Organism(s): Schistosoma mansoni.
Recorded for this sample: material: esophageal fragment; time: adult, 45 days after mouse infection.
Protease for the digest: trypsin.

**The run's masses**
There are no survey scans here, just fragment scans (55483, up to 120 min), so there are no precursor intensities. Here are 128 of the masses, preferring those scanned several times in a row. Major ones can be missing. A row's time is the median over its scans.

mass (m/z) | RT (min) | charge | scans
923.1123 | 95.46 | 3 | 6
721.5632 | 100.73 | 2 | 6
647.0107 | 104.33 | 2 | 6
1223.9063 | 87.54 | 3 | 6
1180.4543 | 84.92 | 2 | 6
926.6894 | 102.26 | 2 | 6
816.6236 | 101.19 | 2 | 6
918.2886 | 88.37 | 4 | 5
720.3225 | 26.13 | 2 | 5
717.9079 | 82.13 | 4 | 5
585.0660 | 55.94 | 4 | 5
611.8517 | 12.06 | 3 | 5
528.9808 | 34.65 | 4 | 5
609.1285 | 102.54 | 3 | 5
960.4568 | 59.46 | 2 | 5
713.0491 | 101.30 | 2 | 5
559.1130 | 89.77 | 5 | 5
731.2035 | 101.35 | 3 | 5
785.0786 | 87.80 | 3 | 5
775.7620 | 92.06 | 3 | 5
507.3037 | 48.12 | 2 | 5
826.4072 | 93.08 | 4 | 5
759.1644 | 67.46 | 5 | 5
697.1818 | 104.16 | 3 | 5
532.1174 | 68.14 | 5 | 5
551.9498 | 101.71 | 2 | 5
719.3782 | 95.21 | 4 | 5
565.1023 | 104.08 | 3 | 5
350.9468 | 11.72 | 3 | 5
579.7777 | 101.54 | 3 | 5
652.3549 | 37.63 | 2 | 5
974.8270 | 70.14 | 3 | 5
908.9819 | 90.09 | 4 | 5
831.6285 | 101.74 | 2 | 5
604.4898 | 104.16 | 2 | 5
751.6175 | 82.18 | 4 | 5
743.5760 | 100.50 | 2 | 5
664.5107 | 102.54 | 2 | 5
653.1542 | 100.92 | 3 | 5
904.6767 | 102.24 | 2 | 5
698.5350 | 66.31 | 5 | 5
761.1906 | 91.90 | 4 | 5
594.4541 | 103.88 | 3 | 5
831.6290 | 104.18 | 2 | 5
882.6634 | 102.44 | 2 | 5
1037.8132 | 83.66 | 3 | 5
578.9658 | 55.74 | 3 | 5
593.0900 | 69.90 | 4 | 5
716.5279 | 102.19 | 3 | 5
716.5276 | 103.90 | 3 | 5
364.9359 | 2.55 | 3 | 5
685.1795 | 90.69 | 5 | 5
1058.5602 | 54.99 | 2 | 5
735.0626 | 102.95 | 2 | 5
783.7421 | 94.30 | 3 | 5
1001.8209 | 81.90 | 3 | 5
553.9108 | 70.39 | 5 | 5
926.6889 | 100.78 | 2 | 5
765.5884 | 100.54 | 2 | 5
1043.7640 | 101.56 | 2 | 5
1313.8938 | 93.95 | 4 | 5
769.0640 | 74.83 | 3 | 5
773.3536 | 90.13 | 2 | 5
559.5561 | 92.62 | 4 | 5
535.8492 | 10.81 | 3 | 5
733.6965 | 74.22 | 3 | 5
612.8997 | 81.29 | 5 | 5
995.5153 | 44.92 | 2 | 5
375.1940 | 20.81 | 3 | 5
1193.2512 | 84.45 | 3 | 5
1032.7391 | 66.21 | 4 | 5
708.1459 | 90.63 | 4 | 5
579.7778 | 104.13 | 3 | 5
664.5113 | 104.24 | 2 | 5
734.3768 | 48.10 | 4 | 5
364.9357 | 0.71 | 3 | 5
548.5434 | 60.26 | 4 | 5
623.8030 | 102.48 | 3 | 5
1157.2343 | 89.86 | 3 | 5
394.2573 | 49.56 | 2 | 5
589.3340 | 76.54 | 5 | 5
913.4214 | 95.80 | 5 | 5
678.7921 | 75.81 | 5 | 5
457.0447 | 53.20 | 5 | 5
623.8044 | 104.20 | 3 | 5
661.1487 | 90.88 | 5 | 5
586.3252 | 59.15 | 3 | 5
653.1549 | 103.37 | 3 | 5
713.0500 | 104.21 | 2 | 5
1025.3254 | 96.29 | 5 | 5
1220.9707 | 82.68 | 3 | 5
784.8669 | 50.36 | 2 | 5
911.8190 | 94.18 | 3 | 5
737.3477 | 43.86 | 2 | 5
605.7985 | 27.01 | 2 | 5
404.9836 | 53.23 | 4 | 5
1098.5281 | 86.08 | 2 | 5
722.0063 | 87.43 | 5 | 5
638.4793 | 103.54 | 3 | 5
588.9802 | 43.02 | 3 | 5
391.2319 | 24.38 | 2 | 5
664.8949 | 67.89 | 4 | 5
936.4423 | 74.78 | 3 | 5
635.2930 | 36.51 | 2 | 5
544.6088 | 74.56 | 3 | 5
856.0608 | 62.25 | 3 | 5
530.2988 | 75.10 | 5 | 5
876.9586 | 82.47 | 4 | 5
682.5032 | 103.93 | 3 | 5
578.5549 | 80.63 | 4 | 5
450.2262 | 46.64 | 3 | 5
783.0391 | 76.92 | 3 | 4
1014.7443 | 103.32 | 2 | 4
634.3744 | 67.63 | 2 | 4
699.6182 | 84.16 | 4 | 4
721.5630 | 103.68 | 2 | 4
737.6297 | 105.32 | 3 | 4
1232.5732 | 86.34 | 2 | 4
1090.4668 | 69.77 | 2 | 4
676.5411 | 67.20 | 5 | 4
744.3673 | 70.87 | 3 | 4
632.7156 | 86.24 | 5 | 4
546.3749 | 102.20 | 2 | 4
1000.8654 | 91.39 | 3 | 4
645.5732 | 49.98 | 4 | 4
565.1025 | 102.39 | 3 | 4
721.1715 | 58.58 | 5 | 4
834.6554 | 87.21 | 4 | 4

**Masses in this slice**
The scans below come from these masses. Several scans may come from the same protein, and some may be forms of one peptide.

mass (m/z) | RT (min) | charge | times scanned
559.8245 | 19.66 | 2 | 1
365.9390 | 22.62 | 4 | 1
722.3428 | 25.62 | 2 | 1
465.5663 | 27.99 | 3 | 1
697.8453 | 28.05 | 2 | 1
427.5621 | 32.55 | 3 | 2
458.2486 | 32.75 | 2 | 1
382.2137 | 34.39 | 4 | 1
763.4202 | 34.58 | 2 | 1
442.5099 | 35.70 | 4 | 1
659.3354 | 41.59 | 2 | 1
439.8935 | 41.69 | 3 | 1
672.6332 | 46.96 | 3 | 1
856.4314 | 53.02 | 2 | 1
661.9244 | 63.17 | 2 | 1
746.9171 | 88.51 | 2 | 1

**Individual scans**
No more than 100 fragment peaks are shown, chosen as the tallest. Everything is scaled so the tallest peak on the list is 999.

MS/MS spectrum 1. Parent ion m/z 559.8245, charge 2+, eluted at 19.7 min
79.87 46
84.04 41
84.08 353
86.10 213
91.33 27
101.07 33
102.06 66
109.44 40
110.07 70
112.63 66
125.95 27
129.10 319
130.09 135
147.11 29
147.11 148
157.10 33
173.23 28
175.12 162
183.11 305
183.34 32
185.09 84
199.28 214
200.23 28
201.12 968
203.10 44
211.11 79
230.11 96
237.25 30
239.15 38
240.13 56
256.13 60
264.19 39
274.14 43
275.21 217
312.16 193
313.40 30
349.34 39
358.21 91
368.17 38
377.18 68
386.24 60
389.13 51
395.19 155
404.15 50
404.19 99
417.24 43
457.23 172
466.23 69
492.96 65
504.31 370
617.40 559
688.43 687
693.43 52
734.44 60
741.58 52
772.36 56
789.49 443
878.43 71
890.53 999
What each peak is:
* 890.53 = y8
* 201.12 = a2
* 688.43 = y6
* 617.40 = y5
* 789.49 = y7
* 504.31 = y4
* 84.08 = imm(K-NH3)
* 129.10 = y1-H2O
* 275.21 = y2
* 86.10 = imm(L/I)
* 312.16 = b3-H2O
* 147.11 = y1
* 130.09 = y1-NH3
* 230.11 = int(TQ)
* 358.21 = int(TQK)
* 185.09 = int(TT-H2O)
* 211.11 = b2-H2O
* 102.06 = a1
* 256.13 = int(TTA-H2O)
* 386.24 = y3-NH3
* 203.10 = int(TT)
* 274.14 = int(TTA)
* 84.04 = imm(E-H2O)
* 101.07 = imm(Q)
Leading candidate: EVTTAITQKK
P(correct): 99%
From: 60S ribosomal protein L7a (A0A3Q0KV34)

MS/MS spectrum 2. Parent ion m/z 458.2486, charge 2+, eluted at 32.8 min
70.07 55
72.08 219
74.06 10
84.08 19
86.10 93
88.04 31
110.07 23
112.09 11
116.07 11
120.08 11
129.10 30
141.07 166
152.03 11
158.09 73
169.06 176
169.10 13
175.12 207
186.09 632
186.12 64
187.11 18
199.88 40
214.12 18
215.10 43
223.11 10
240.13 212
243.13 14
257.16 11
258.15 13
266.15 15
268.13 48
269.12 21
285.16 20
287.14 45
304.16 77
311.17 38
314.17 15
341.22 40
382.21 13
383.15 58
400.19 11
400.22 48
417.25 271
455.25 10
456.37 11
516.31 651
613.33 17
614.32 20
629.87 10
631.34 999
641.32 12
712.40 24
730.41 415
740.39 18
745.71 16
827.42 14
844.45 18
What each peak is:
* 631.34 = y5
* 516.31 = y4
* 186.09 = b2
* 730.41 = y6
* 417.25 = y3
* 72.08 = imm(V)
* 175.12 = y1
* 169.06 = b2-NH3
* 86.10 = imm(L/I)
* 304.16 = y2
* 158.09 = a2
* 186.12 = int(NV-CO)
* 383.15 = b4-NH3
* 268.13 = b3-NH3
* 400.22 = y3-NH3
* 287.14 = y2-NH3
* 215.10 = int(VD)
* 88.04 = imm(D)
* 712.40 = y6-H2O
* 614.32 = y5-NH3
* 285.16 = b3
* 214.12 = int(NV)
* 844.45 = y7
* 187.11 = int(VD-CO)
* 613.33 = y5-H2O
* 314.17 = int(VDV)
* 827.42 = y7-NH3
* 243.13 = int(LE)
* 112.09 = imm(R-NH3)
* 257.16 = a3
Leading candidate: ANVDVLER
P(correct): 99%
From: Tyrosinase_Cu-bd domain-containing protein (A0A5K4F665)

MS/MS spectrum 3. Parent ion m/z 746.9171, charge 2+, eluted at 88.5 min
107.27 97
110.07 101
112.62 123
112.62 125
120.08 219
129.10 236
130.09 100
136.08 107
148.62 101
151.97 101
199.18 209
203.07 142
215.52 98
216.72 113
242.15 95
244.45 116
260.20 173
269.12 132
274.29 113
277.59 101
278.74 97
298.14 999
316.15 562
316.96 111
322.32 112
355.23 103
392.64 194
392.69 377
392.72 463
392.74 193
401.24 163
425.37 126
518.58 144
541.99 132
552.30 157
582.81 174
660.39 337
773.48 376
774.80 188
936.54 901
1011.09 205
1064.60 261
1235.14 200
What each peak is:
* 298.14 = b3-H2O
* 936.54 = y8
* 316.15 = b3
* 773.48 = y7
* 660.39 = y6
* 1064.60 = y9
* 129.10 = y1-H2O
* 260.20 = y2
* 203.07 = b2
* 136.08 = imm(Y)
* 355.23 = int(LIQ)
* 130.09 = y1-NH3
* 242.15 = int(IQ)
Leading candidate: DSLIQYLSAELLK
P(correct): 99%
From: Tyrosinase_Cu-bd domain-containing protein (A0A5K4F665)

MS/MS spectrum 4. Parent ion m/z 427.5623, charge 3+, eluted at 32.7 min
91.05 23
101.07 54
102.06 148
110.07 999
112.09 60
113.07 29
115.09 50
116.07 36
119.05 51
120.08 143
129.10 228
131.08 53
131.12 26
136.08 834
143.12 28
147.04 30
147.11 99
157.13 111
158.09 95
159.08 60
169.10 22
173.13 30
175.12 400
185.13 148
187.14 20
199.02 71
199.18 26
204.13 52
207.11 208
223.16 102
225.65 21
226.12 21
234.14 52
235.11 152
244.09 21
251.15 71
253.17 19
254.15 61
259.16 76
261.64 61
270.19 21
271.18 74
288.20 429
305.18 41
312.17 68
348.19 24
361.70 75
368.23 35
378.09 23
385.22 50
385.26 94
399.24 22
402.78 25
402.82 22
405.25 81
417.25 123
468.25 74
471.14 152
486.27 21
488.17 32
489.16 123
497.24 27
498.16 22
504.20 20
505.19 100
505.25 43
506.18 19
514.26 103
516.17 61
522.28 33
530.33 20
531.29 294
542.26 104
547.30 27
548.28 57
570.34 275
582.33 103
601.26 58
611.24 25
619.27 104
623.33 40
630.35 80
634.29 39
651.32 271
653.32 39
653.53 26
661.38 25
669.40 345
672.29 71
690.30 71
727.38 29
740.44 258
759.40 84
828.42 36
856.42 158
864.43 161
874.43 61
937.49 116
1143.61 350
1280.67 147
What each peak is:
* 110.07 = imm(H)
* 288.20 = y2
* 175.12 = y1
* 1143.61 = y9
* 531.29 = y4
* 651.32 = b5
* 864.43 = b7
* 856.42 = y7-H2O
* 102.06 = imm(E)
* 1280.67 = precursor
* 417.25 = y3
* 514.26 = y4-NH3
* 223.16 = a2
* 158.09 = y1-NH3
* 759.40 = y6
* 630.35 = y5
* 271.18 = y2-NH3
* 251.15 = b2
* 874.43 = y7
* 261.64 = b4^2
* 112.09 = imm(R-NH3)
* 385.22 = int(LRD)
* 505.25 = b4-NH3
* 623.33 = a5
* 634.29 = b5-NH3
* 522.28 = b4
* 497.24 = b8^2
* 399.24 = y3-H2O
* 270.19 = y2-H2O
Leading candidate: HLRDEVNELR
P(correct): 99%
From: Tyrosinase_Cu-bd domain-containing protein (A0A5K4F665)

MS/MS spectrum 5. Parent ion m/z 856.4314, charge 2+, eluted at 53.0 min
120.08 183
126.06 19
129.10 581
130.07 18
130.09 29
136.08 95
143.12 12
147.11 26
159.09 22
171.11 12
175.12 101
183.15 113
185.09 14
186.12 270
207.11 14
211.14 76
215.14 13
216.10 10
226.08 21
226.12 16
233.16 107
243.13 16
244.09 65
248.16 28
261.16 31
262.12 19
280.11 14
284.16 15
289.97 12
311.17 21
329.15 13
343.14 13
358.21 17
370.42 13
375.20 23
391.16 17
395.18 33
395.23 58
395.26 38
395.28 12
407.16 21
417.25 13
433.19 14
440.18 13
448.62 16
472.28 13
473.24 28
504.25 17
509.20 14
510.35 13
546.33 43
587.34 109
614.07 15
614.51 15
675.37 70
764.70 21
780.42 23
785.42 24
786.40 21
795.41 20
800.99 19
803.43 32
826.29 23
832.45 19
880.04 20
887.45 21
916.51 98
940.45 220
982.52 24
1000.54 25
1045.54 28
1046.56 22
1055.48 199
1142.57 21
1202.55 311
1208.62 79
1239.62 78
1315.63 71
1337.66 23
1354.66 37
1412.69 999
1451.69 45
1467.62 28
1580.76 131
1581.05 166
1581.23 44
What each peak is:
* 129.10 = y1-H2O
* 120.08 = imm(F)
* 1580.76 = y13-H2O
* 233.16 = a2
* 916.51 = y8
* 136.08 = imm(Y)
* 1208.62 = y10
* 675.37 = y6
* 1451.69 = y12
* 546.33 = y5
* 803.43 = y7
* 261.16 = b2
* 130.09 = y1-NH3
* 248.16 = y2
* 1045.54 = y9
* 147.11 = y1
* 785.42 = y7-H2O
* 1337.66 = y11
* 375.20 = b3
* 407.16 = int(NEY)
* 786.40 = y7-NH3
* 391.16 = int(FNE)
* 504.25 = b4
* 329.15 = int(QEA)
Leading candidate: IFNEYELQEANLTK
P(correct): 99%
From: Tyrosinase_Cu-bd domain-containing protein (A0A5K4F665)

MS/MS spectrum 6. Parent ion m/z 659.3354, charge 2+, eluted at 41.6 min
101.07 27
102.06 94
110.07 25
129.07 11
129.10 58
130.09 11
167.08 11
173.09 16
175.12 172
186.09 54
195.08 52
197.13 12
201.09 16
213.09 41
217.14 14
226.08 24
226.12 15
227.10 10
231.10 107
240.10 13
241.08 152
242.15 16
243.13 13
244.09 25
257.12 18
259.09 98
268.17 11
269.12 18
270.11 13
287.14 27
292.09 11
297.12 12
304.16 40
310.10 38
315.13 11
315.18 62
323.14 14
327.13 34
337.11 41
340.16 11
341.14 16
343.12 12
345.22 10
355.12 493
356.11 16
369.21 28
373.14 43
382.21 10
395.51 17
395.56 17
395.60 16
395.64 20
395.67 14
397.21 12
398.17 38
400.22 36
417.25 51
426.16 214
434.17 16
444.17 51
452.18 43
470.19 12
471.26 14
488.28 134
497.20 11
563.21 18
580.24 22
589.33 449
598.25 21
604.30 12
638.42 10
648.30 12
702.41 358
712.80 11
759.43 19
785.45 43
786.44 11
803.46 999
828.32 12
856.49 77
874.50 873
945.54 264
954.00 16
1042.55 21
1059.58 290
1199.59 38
What each peak is:
* 803.46 = y7
* 874.50 = y8
* 355.12 = b3-H2O
* 589.33 = y5
* 702.41 = y6
* 1059.58 = y10
* 945.54 = y9
* 426.16 = b4-H2O
* 175.12 = y1
* 241.08 = b2-H2O
* 488.28 = y4
* 231.10 = a2
* 259.09 = b2
* 102.06 = a1
* 856.49 = y8-H2O
* 186.09 = int(NA)
* 417.25 = y3
* 444.17 = b4
* 373.14 = b3
* 785.45 = y7-H2O
* 304.16 = y2
* 400.22 = y3-NH3
* 287.14 = y2-NH3
* 244.09 = int(EN)
* 226.08 = int(EN-H2O)
* 1042.55 = y10-NH3
* 598.25 = b6-H2O
* 257.12 = int(NAA)
* 356.11 = b3-NH3
* 173.09 = int(AT)
* 471.26 = y4-NH3
* 243.13 = int(LE)
* 297.12 = int(ENA-H2O)
* 786.44 = y7-NH3
* 497.20 = b5-H2O
* 315.13 = int(ENA)
Leading candidate: EENAATLTALER
P(correct): 99%
From: Tyrosinase_Cu-bd domain-containing protein (A0A5K4F665)

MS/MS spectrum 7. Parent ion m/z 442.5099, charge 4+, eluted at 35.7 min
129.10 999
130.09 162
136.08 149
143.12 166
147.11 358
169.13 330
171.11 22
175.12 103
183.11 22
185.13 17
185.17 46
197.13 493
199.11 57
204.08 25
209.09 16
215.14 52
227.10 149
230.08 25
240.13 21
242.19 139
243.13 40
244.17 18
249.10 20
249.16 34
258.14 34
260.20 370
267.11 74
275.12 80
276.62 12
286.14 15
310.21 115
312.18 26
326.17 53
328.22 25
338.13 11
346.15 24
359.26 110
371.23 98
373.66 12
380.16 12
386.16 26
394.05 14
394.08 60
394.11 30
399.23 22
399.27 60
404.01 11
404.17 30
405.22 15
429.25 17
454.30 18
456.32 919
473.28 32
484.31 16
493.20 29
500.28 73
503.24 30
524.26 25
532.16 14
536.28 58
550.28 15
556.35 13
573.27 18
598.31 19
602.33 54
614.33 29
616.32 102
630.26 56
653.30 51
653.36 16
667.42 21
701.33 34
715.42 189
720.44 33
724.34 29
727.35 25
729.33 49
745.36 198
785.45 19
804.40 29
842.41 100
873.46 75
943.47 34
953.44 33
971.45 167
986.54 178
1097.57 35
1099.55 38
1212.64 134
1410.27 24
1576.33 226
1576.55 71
What each peak is:
* 129.10 = y1-H2O
* 456.32 = y4
* 260.20 = y2
* 147.11 = y1
* 986.54 = b8
* 130.09 = y1-NH3
* 242.19 = b2
* 1212.64 = b10
* 310.21 = int(PVI)
* 359.26 = y3
* 371.23 = b3
* 326.17 = int(PEV)
* 720.44 = b6
* 404.17 = int(HHE)
* 503.24 = int(VHHE)
* 493.20 = int(HEPE)
* 386.16 = int(HHE-H2O)
* 598.31 = b10-NH3^2
* 429.25 = b7^2
* 484.31 = b4
Leading candidate: IKEIVHHEPEVPVIK
P(correct): 99%
From: 60S ribosomal protein L7a (A0A3Q0KV34)

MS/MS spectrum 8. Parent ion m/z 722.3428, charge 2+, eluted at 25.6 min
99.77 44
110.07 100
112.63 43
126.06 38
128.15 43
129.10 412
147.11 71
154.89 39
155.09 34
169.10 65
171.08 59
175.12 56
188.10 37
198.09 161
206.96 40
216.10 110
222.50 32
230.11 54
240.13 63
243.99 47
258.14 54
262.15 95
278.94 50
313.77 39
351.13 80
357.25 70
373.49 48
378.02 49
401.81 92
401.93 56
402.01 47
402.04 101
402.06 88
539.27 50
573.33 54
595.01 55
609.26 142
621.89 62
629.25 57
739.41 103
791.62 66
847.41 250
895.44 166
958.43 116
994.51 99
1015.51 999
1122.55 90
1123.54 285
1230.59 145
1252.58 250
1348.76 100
What each peak is:
* 958.43 = y8
* 262.15 = y2
* 1122.55 = y10-CH4SO
* 240.13 = b2-H2O
* 175.12 = y1
* 258.14 = b2
Leading candidate: KEEVSAM[Oxidation]YVESR
P(correct): 90%
From: Tyrosinase_Cu-bd domain-containing protein (A0A5K4F665)

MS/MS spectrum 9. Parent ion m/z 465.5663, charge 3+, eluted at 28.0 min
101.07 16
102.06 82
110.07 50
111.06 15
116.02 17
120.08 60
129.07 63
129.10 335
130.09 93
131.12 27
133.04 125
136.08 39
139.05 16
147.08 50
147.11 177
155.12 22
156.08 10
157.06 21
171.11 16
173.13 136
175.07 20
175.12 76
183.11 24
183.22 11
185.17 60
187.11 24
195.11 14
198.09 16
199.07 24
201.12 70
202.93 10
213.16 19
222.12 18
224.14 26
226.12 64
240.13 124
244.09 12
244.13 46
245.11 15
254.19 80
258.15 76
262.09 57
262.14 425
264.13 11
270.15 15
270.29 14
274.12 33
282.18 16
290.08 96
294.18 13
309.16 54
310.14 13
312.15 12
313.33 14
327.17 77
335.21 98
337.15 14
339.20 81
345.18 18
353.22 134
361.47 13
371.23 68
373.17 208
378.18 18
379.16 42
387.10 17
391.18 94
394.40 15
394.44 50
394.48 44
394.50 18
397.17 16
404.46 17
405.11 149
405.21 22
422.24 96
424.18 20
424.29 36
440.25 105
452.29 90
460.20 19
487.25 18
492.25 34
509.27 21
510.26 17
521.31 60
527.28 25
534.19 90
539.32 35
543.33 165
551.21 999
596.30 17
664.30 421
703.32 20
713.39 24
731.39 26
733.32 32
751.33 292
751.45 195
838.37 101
What each peak is:
* 551.21 = y4
* 262.14 = y2
* 664.30 = y5
* 129.10 = y1-H2O
* 751.33 = y6
* 373.17 = y3-H2O
* 147.11 = y1
* 405.11 = int(C[Carbamidomethyl]ED)
* 173.13 = int(SL-CO)
* 353.22 = b3-H2O
* 133.04 = imm(C(cam))
* 240.13 = b2-H2O
* 838.37 = y7
* 290.08 = int(C[Carbamidomethyl]E)
* 391.18 = y3
* 130.09 = y1-NH3
* 452.29 = b4-H2O
* 534.19 = y4-NH3
* 102.06 = a1
* 258.15 = b2
* 201.12 = int(SL)
* 371.23 = b3
* 185.17 = int(LV-CO)
* 262.09 = int(C[Carbamidomethyl]E-CO)
* 147.08 = int(SS-CO)
* 244.13 = y2-H2O
* 539.32 = b5-H2O
* 274.12 = int(LC[Carbamidomethyl])
* 733.32 = y6-H2O
* 731.39 = b7
* 183.11 = int(SL-H2O)
* 187.11 = int(VS)
* 713.39 = b7-H2O
* 157.06 = int(SS-H2O)
* 175.07 = int(SS)
* 213.16 = int(LV)
* 387.10 = int(C[Carbamidomethyl]ED-H2O)
* 245.11 = y2-NH3
Leading candidate: EKLVSSSLC[Carbamidomethyl]EDK
P(correct): 99%
From: Tyrosinase_Cu-bd domain-containing protein (A0A5K4F665)

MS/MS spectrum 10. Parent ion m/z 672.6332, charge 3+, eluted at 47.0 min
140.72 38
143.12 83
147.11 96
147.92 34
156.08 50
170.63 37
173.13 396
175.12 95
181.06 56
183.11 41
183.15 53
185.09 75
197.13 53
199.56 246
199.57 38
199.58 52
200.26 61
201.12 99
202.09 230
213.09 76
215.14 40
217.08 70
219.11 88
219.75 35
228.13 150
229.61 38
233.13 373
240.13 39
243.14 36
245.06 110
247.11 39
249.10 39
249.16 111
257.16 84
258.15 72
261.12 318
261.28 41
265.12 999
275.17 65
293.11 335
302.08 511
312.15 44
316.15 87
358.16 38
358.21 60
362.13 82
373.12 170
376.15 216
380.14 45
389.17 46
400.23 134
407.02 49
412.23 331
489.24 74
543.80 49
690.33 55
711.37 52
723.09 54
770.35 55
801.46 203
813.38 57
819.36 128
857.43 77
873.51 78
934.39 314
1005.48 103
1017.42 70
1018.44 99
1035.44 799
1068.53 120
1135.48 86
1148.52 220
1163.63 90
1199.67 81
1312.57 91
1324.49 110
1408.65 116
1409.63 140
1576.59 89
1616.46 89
What each peak is:
* 265.12 = a2
* 1035.44 = y8
* 293.11 = b2
* 412.23 = y3
* 934.39 = y7
* 1148.52 = y9
* 376.15 = int(DPY)
* 819.36 = y6
* 1408.65 = y11
* 147.11 = y1
* 316.15 = int(SID)
* 257.16 = y2-H2O
* 362.13 = b3-H2O
* 489.24 = int(IDPY)
* 258.15 = y2-NH3
* 1017.42 = y8-H2O
* 275.17 = y2
* 690.33 = y5
* 380.14 = b3
Leading candidate: YESIDPYLTDEYDHQK
P(correct): 99%
From: Tyrosinase_Cu-bd domain-containing protein (A0A5K4F665)

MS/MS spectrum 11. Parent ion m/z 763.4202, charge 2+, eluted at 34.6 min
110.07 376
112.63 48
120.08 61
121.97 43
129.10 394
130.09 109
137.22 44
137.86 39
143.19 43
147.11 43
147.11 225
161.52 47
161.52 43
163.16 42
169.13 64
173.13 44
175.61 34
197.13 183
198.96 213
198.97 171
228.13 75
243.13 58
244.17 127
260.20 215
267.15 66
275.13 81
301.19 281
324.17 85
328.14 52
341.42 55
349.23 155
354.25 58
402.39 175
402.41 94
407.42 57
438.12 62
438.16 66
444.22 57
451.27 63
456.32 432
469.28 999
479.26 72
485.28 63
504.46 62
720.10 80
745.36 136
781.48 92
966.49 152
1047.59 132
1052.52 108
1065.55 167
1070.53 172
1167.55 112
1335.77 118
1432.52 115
Compared with scan 7, the neutral mass is about 241.18 Da lighter. Recurring here: that scan's y1, y2 and y4. Shifted by that mass: that scan's b4 to 243.13 (b2 here), b6 to 479.26 (b4 here), b8 to 745.36 (b6 here).
What each peak is:
* 456.32 = y4
* 129.10 = y1-H2O
* 110.07 = imm(H)
* 147.11 = y1
* 260.20 = y2
* 1070.53 = b9
* 745.36 = b6
* 1047.59 = y9
* 130.09 = y1-NH3
* 1052.52 = b9-H2O
* 781.48 = y7
* 479.26 = b4
* 451.27 = a4
* 243.13 = b2
Leading candidate: EIVHHEPEVPVIK
P(correct): 99%
From: 60S ribosomal protein L7a (A0A3Q0KV34)

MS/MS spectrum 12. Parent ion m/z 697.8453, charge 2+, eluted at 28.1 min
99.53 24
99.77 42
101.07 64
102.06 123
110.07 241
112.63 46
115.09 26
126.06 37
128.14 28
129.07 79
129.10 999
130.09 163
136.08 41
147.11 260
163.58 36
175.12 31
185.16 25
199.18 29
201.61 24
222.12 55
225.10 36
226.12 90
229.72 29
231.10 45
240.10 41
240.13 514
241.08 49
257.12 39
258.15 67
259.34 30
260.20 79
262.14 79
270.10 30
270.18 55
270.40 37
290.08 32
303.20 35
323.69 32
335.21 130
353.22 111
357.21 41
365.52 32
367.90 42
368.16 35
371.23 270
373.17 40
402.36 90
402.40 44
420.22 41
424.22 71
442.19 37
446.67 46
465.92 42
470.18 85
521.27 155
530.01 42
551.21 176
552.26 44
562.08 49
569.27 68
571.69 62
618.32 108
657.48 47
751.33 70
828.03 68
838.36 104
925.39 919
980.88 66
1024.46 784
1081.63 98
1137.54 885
The same neutral mass as scan 9, in a different charge state and at about the same time. Shared peaks include scan 9's b2, b3, y1, y2, y4, y6 and y7.
What each peak is:
* 129.10 = y1-H2O
* 925.39 = y8
* 1137.54 = y10
* 1024.46 = y9
* 240.13 = b2-H2O
* 371.23 = b3
* 147.11 = y1
* 551.21 = y4
* 130.09 = y1-NH3
* 102.06 = a1
* 353.22 = b3-H2O
* 838.36 = y7
* 262.14 = y2
* 751.33 = y6
* 569.27 = y10^2
* 258.15 = b2
* 373.17 = y3-H2O
* 290.08 = int(C[Carbamidomethyl]E)
Leading candidate: EKLVSSSLC[Carbamidomethyl]EDK
P(correct): 99%
From: Tyrosinase_Cu-bd domain-containing protein (A0A5K4F665)

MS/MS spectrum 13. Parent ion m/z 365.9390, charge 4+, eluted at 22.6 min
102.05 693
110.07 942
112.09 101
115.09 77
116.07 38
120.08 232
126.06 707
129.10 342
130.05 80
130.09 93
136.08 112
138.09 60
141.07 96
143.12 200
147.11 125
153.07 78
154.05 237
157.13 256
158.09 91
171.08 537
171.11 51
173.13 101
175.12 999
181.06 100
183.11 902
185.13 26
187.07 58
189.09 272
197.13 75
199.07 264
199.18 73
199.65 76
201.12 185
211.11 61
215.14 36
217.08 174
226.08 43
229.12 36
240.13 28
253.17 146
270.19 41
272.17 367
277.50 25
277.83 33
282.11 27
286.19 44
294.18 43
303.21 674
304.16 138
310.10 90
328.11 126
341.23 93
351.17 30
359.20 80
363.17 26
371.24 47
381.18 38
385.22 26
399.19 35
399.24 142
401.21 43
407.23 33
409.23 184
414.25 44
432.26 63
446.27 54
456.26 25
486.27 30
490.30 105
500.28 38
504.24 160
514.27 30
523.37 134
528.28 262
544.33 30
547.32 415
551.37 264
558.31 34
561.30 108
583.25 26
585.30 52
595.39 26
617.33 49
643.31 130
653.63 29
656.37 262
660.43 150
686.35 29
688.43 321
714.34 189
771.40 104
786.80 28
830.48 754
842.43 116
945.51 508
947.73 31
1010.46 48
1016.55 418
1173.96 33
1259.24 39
What each peak is:
* 175.12 = y1
* 830.48 = y6
* 102.05 = a1
* 303.21 = y2
* 945.51 = y7
* 1016.55 = y8
* 189.09 = a2
* 199.07 = b2-H2O
* 528.28 = int(LREE)
* 217.08 = b2
* 399.24 = int(LRE)
* 328.11 = b3-H2O
* 561.30 = y4
* 112.09 = imm(R-NH3)
* 158.09 = y1-NH3
* 359.20 = y5^2
* 432.26 = y3
* 286.19 = y2-NH3
* 414.25 = y3-H2O
* 558.31 = y9^2
* 407.23 = y6-NH3^2
* 385.22 = int(DLR)
* 277.50 = y6^3
Leading candidate: ESEVADLREEKR
P(correct): 99%
From: Tyrosinase_Cu-bd domain-containing protein (A0A5K4F665)

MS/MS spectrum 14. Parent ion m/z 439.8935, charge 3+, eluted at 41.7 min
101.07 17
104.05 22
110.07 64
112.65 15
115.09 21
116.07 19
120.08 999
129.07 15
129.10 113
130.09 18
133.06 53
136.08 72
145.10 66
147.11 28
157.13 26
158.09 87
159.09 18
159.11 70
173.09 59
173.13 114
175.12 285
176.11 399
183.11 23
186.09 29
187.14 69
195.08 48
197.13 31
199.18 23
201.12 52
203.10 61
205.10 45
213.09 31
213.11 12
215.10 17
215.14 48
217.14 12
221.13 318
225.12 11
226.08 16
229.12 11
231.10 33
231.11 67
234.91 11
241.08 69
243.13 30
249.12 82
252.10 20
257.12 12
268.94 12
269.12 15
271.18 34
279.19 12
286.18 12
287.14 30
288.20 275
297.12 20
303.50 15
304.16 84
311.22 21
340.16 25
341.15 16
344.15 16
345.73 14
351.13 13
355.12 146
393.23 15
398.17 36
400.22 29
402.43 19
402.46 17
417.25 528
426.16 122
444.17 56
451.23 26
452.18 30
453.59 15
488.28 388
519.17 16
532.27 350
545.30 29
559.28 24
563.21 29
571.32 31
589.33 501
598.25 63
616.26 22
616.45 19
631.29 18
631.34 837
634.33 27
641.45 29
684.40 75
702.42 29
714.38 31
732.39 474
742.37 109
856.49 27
Same neutral mass as scan 6, at another charge and at about the same time. The peaks in common include scan 6's b4, y1, y2, y3, y4, y5 and y6.
What each peak is:
* 417.25 = y3
* 589.33 = y5
* 488.28 = y4
* 175.12 = y1
* 355.12 = b3-H2O
* 426.16 = b4-H2O
* 158.09 = y1-NH3
* 304.16 = y2
* 684.40 = y6-H2O
* 241.08 = b2-H2O
* 598.25 = b6-H2O
* 444.17 = b4
* 231.10 = a2
* 571.32 = y5-H2O
* 287.14 = y2-NH3
* 702.42 = y6
* 400.22 = y3-NH3
* 856.49 = y8-H2O
* 616.26 = b6
* 393.23 = y7-H2O^2
* 257.12 = int(NAA)
* 286.18 = int(ATL)
Leading candidate: EENAATLTALER
P(correct): 99%
From: Tyrosinase_Cu-bd domain-containing protein (A0A5K4F665)

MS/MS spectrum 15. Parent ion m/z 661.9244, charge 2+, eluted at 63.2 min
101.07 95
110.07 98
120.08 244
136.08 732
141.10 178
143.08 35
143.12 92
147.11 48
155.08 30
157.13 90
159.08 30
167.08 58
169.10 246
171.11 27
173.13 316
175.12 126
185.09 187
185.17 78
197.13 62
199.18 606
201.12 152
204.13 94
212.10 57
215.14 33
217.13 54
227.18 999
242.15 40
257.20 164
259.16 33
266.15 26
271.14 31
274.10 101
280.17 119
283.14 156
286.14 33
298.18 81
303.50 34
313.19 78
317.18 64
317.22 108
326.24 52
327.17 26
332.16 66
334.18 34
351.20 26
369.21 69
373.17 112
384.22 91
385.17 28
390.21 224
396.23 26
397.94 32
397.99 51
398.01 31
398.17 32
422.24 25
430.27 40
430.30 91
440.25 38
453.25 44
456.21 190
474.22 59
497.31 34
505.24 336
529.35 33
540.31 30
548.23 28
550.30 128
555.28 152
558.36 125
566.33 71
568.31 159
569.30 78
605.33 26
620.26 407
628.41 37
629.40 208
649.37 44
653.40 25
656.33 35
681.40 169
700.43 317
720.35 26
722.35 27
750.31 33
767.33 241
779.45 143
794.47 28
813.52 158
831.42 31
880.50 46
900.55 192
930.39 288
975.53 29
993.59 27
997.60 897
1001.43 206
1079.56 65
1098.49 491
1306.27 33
What each peak is:
* 227.18 = b2
* 997.60 = y11
* 199.18 = a2
* 700.43 = y8
* 629.40 = y7
* 900.55 = y10
* 813.52 = y9
* 558.36 = y6
* 280.17 = int(PSI-H2O)
* 317.22 = y3
* 204.13 = y2
* 430.30 = y4
* 298.18 = int(PSI)
* 313.19 = int(IAAG)
* 369.21 = int(PSIA)
* 326.24 = b3
* 147.11 = y1
* 242.15 = int(GAI)
* 440.25 = int(PSIAA)
* 271.14 = int(AAGA)
Leading candidate: ILVPSIAAGAIIGK
P(correct): 99%
From: Rna-binding protein related (A0A3Q0KFM9)
Further peaks fit a co-eluting peptide: GLYAPGQDWLTPSHLIGR (3+), giving b2 171.11, y1 175.12, b3 334.18, y7 779.45, y8 880.50, y9 993.59

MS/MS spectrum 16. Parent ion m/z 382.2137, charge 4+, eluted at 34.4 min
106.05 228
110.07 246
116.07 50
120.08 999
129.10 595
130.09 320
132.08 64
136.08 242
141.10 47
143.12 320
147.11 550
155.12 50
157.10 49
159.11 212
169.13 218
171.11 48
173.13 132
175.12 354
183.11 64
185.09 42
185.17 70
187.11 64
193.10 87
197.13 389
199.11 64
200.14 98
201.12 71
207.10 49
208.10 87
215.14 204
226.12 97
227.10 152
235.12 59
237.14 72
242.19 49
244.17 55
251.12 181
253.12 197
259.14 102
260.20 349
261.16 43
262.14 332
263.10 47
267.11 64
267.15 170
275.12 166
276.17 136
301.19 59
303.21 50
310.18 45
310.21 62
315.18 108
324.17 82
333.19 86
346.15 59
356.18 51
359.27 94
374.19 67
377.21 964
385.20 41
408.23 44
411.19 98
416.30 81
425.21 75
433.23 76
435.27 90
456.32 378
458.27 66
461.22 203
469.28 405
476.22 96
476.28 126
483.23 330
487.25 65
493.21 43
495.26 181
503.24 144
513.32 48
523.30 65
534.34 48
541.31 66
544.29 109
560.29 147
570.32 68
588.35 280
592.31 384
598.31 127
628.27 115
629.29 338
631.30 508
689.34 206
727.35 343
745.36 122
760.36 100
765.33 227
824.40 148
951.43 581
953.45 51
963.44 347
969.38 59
The same neutral mass as scan 11, at another charge and at about the same time. Shared peaks include that scan's b6, y1, y2 and y4.
What each peak is:
* 129.10 = y1-H2O
* 147.11 = y1
* 456.32 = y4
* 260.20 = y2
* 727.35 = b6-H2O
* 130.09 = y1-NH3
* 110.07 = imm(H)
* 215.14 = a2
* 824.40 = b7-H2O
* 598.31 = b5-H2O
* 745.36 = b6
* 359.27 = y3
* 953.45 = b8-H2O
* 242.19 = y2-H2O
Leading candidate: EIVHHEPEVPVIK
P(correct): 90%
From: 60S ribosomal protein L7a (A0A3Q0KV34)

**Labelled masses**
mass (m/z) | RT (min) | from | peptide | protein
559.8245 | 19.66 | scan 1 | EVTTAITQKK | 60S ribosomal protein L7a (A0A3Q0KV34)
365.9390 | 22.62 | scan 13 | ESEVADLREEKR | Tyrosinase_Cu-bd domain-containing protein (A0A5K4F665)
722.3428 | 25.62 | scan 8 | KEEVSAM[Oxidation]YVESR | Tyrosinase_Cu-bd domain-containing protein (A0A5K4F665)
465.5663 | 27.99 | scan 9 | EKLVSSSLC[Carbamidomethyl]EDK | Tyrosinase_Cu-bd domain-containing protein (A0A5K4F665)
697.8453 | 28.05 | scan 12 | EKLVSSSLC[Carbamidomethyl]EDK | Tyrosinase_Cu-bd domain-containing protein (A0A5K4F665)
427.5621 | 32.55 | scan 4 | HLRDEVNELR | Tyrosinase_Cu-bd domain-containing protein (A0A5K4F665)
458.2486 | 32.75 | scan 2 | ANVDVLER | Tyrosinase_Cu-bd domain-containing protein (A0A5K4F665)
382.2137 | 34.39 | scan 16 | EIVHHEPEVPVIK | 60S ribosomal protein L7a (A0A3Q0KV34)
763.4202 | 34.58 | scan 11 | EIVHHEPEVPVIK | 60S ribosomal protein L7a (A0A3Q0KV34)
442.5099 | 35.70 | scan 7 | IKEIVHHEPEVPVIK | 60S ribosomal protein L7a (A0A3Q0KV34)
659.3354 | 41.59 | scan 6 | EENAATLTALER | Tyrosinase_Cu-bd domain-containing protein (A0A5K4F665)
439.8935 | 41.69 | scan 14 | EENAATLTALER | Tyrosinase_Cu-bd domain-containing protein (A0A5K4F665)
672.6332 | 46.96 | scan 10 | YESIDPYLTDEYDHQK | Tyrosinase_Cu-bd domain-containing protein (A0A5K4F665)
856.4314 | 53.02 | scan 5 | IFNEYELQEANLTK | Tyrosinase_Cu-bd domain-containing protein (A0A5K4F665)
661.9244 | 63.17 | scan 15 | ILVPSIAAGAIIGK | Rna-binding protein related (A0A3Q0KFM9)
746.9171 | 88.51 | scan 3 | DSLIQYLSAELLK | Tyrosinase_Cu-bd domain-containing protein (A0A5K4F665)

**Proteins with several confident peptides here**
- Scans 1, 7, 11 and 16: 3 peptides of 60S ribosomal protein L7a (A0A3Q0KV34). These scans cover residues 14-28 and 167-176 of its 291 residues.
- Scans 2, 3, 4, 5, 6, 8, 9, 10, 12, 13 and 14: 9 peptides of Tyrosinase_Cu-bd domain-containing protein (A0A5K4F665). These scans cover residues 270-282, 290-303, 1031-1046, 1288-1299, 1342-1363, 1378-1397 and 1433-1444 of its 7283 residues.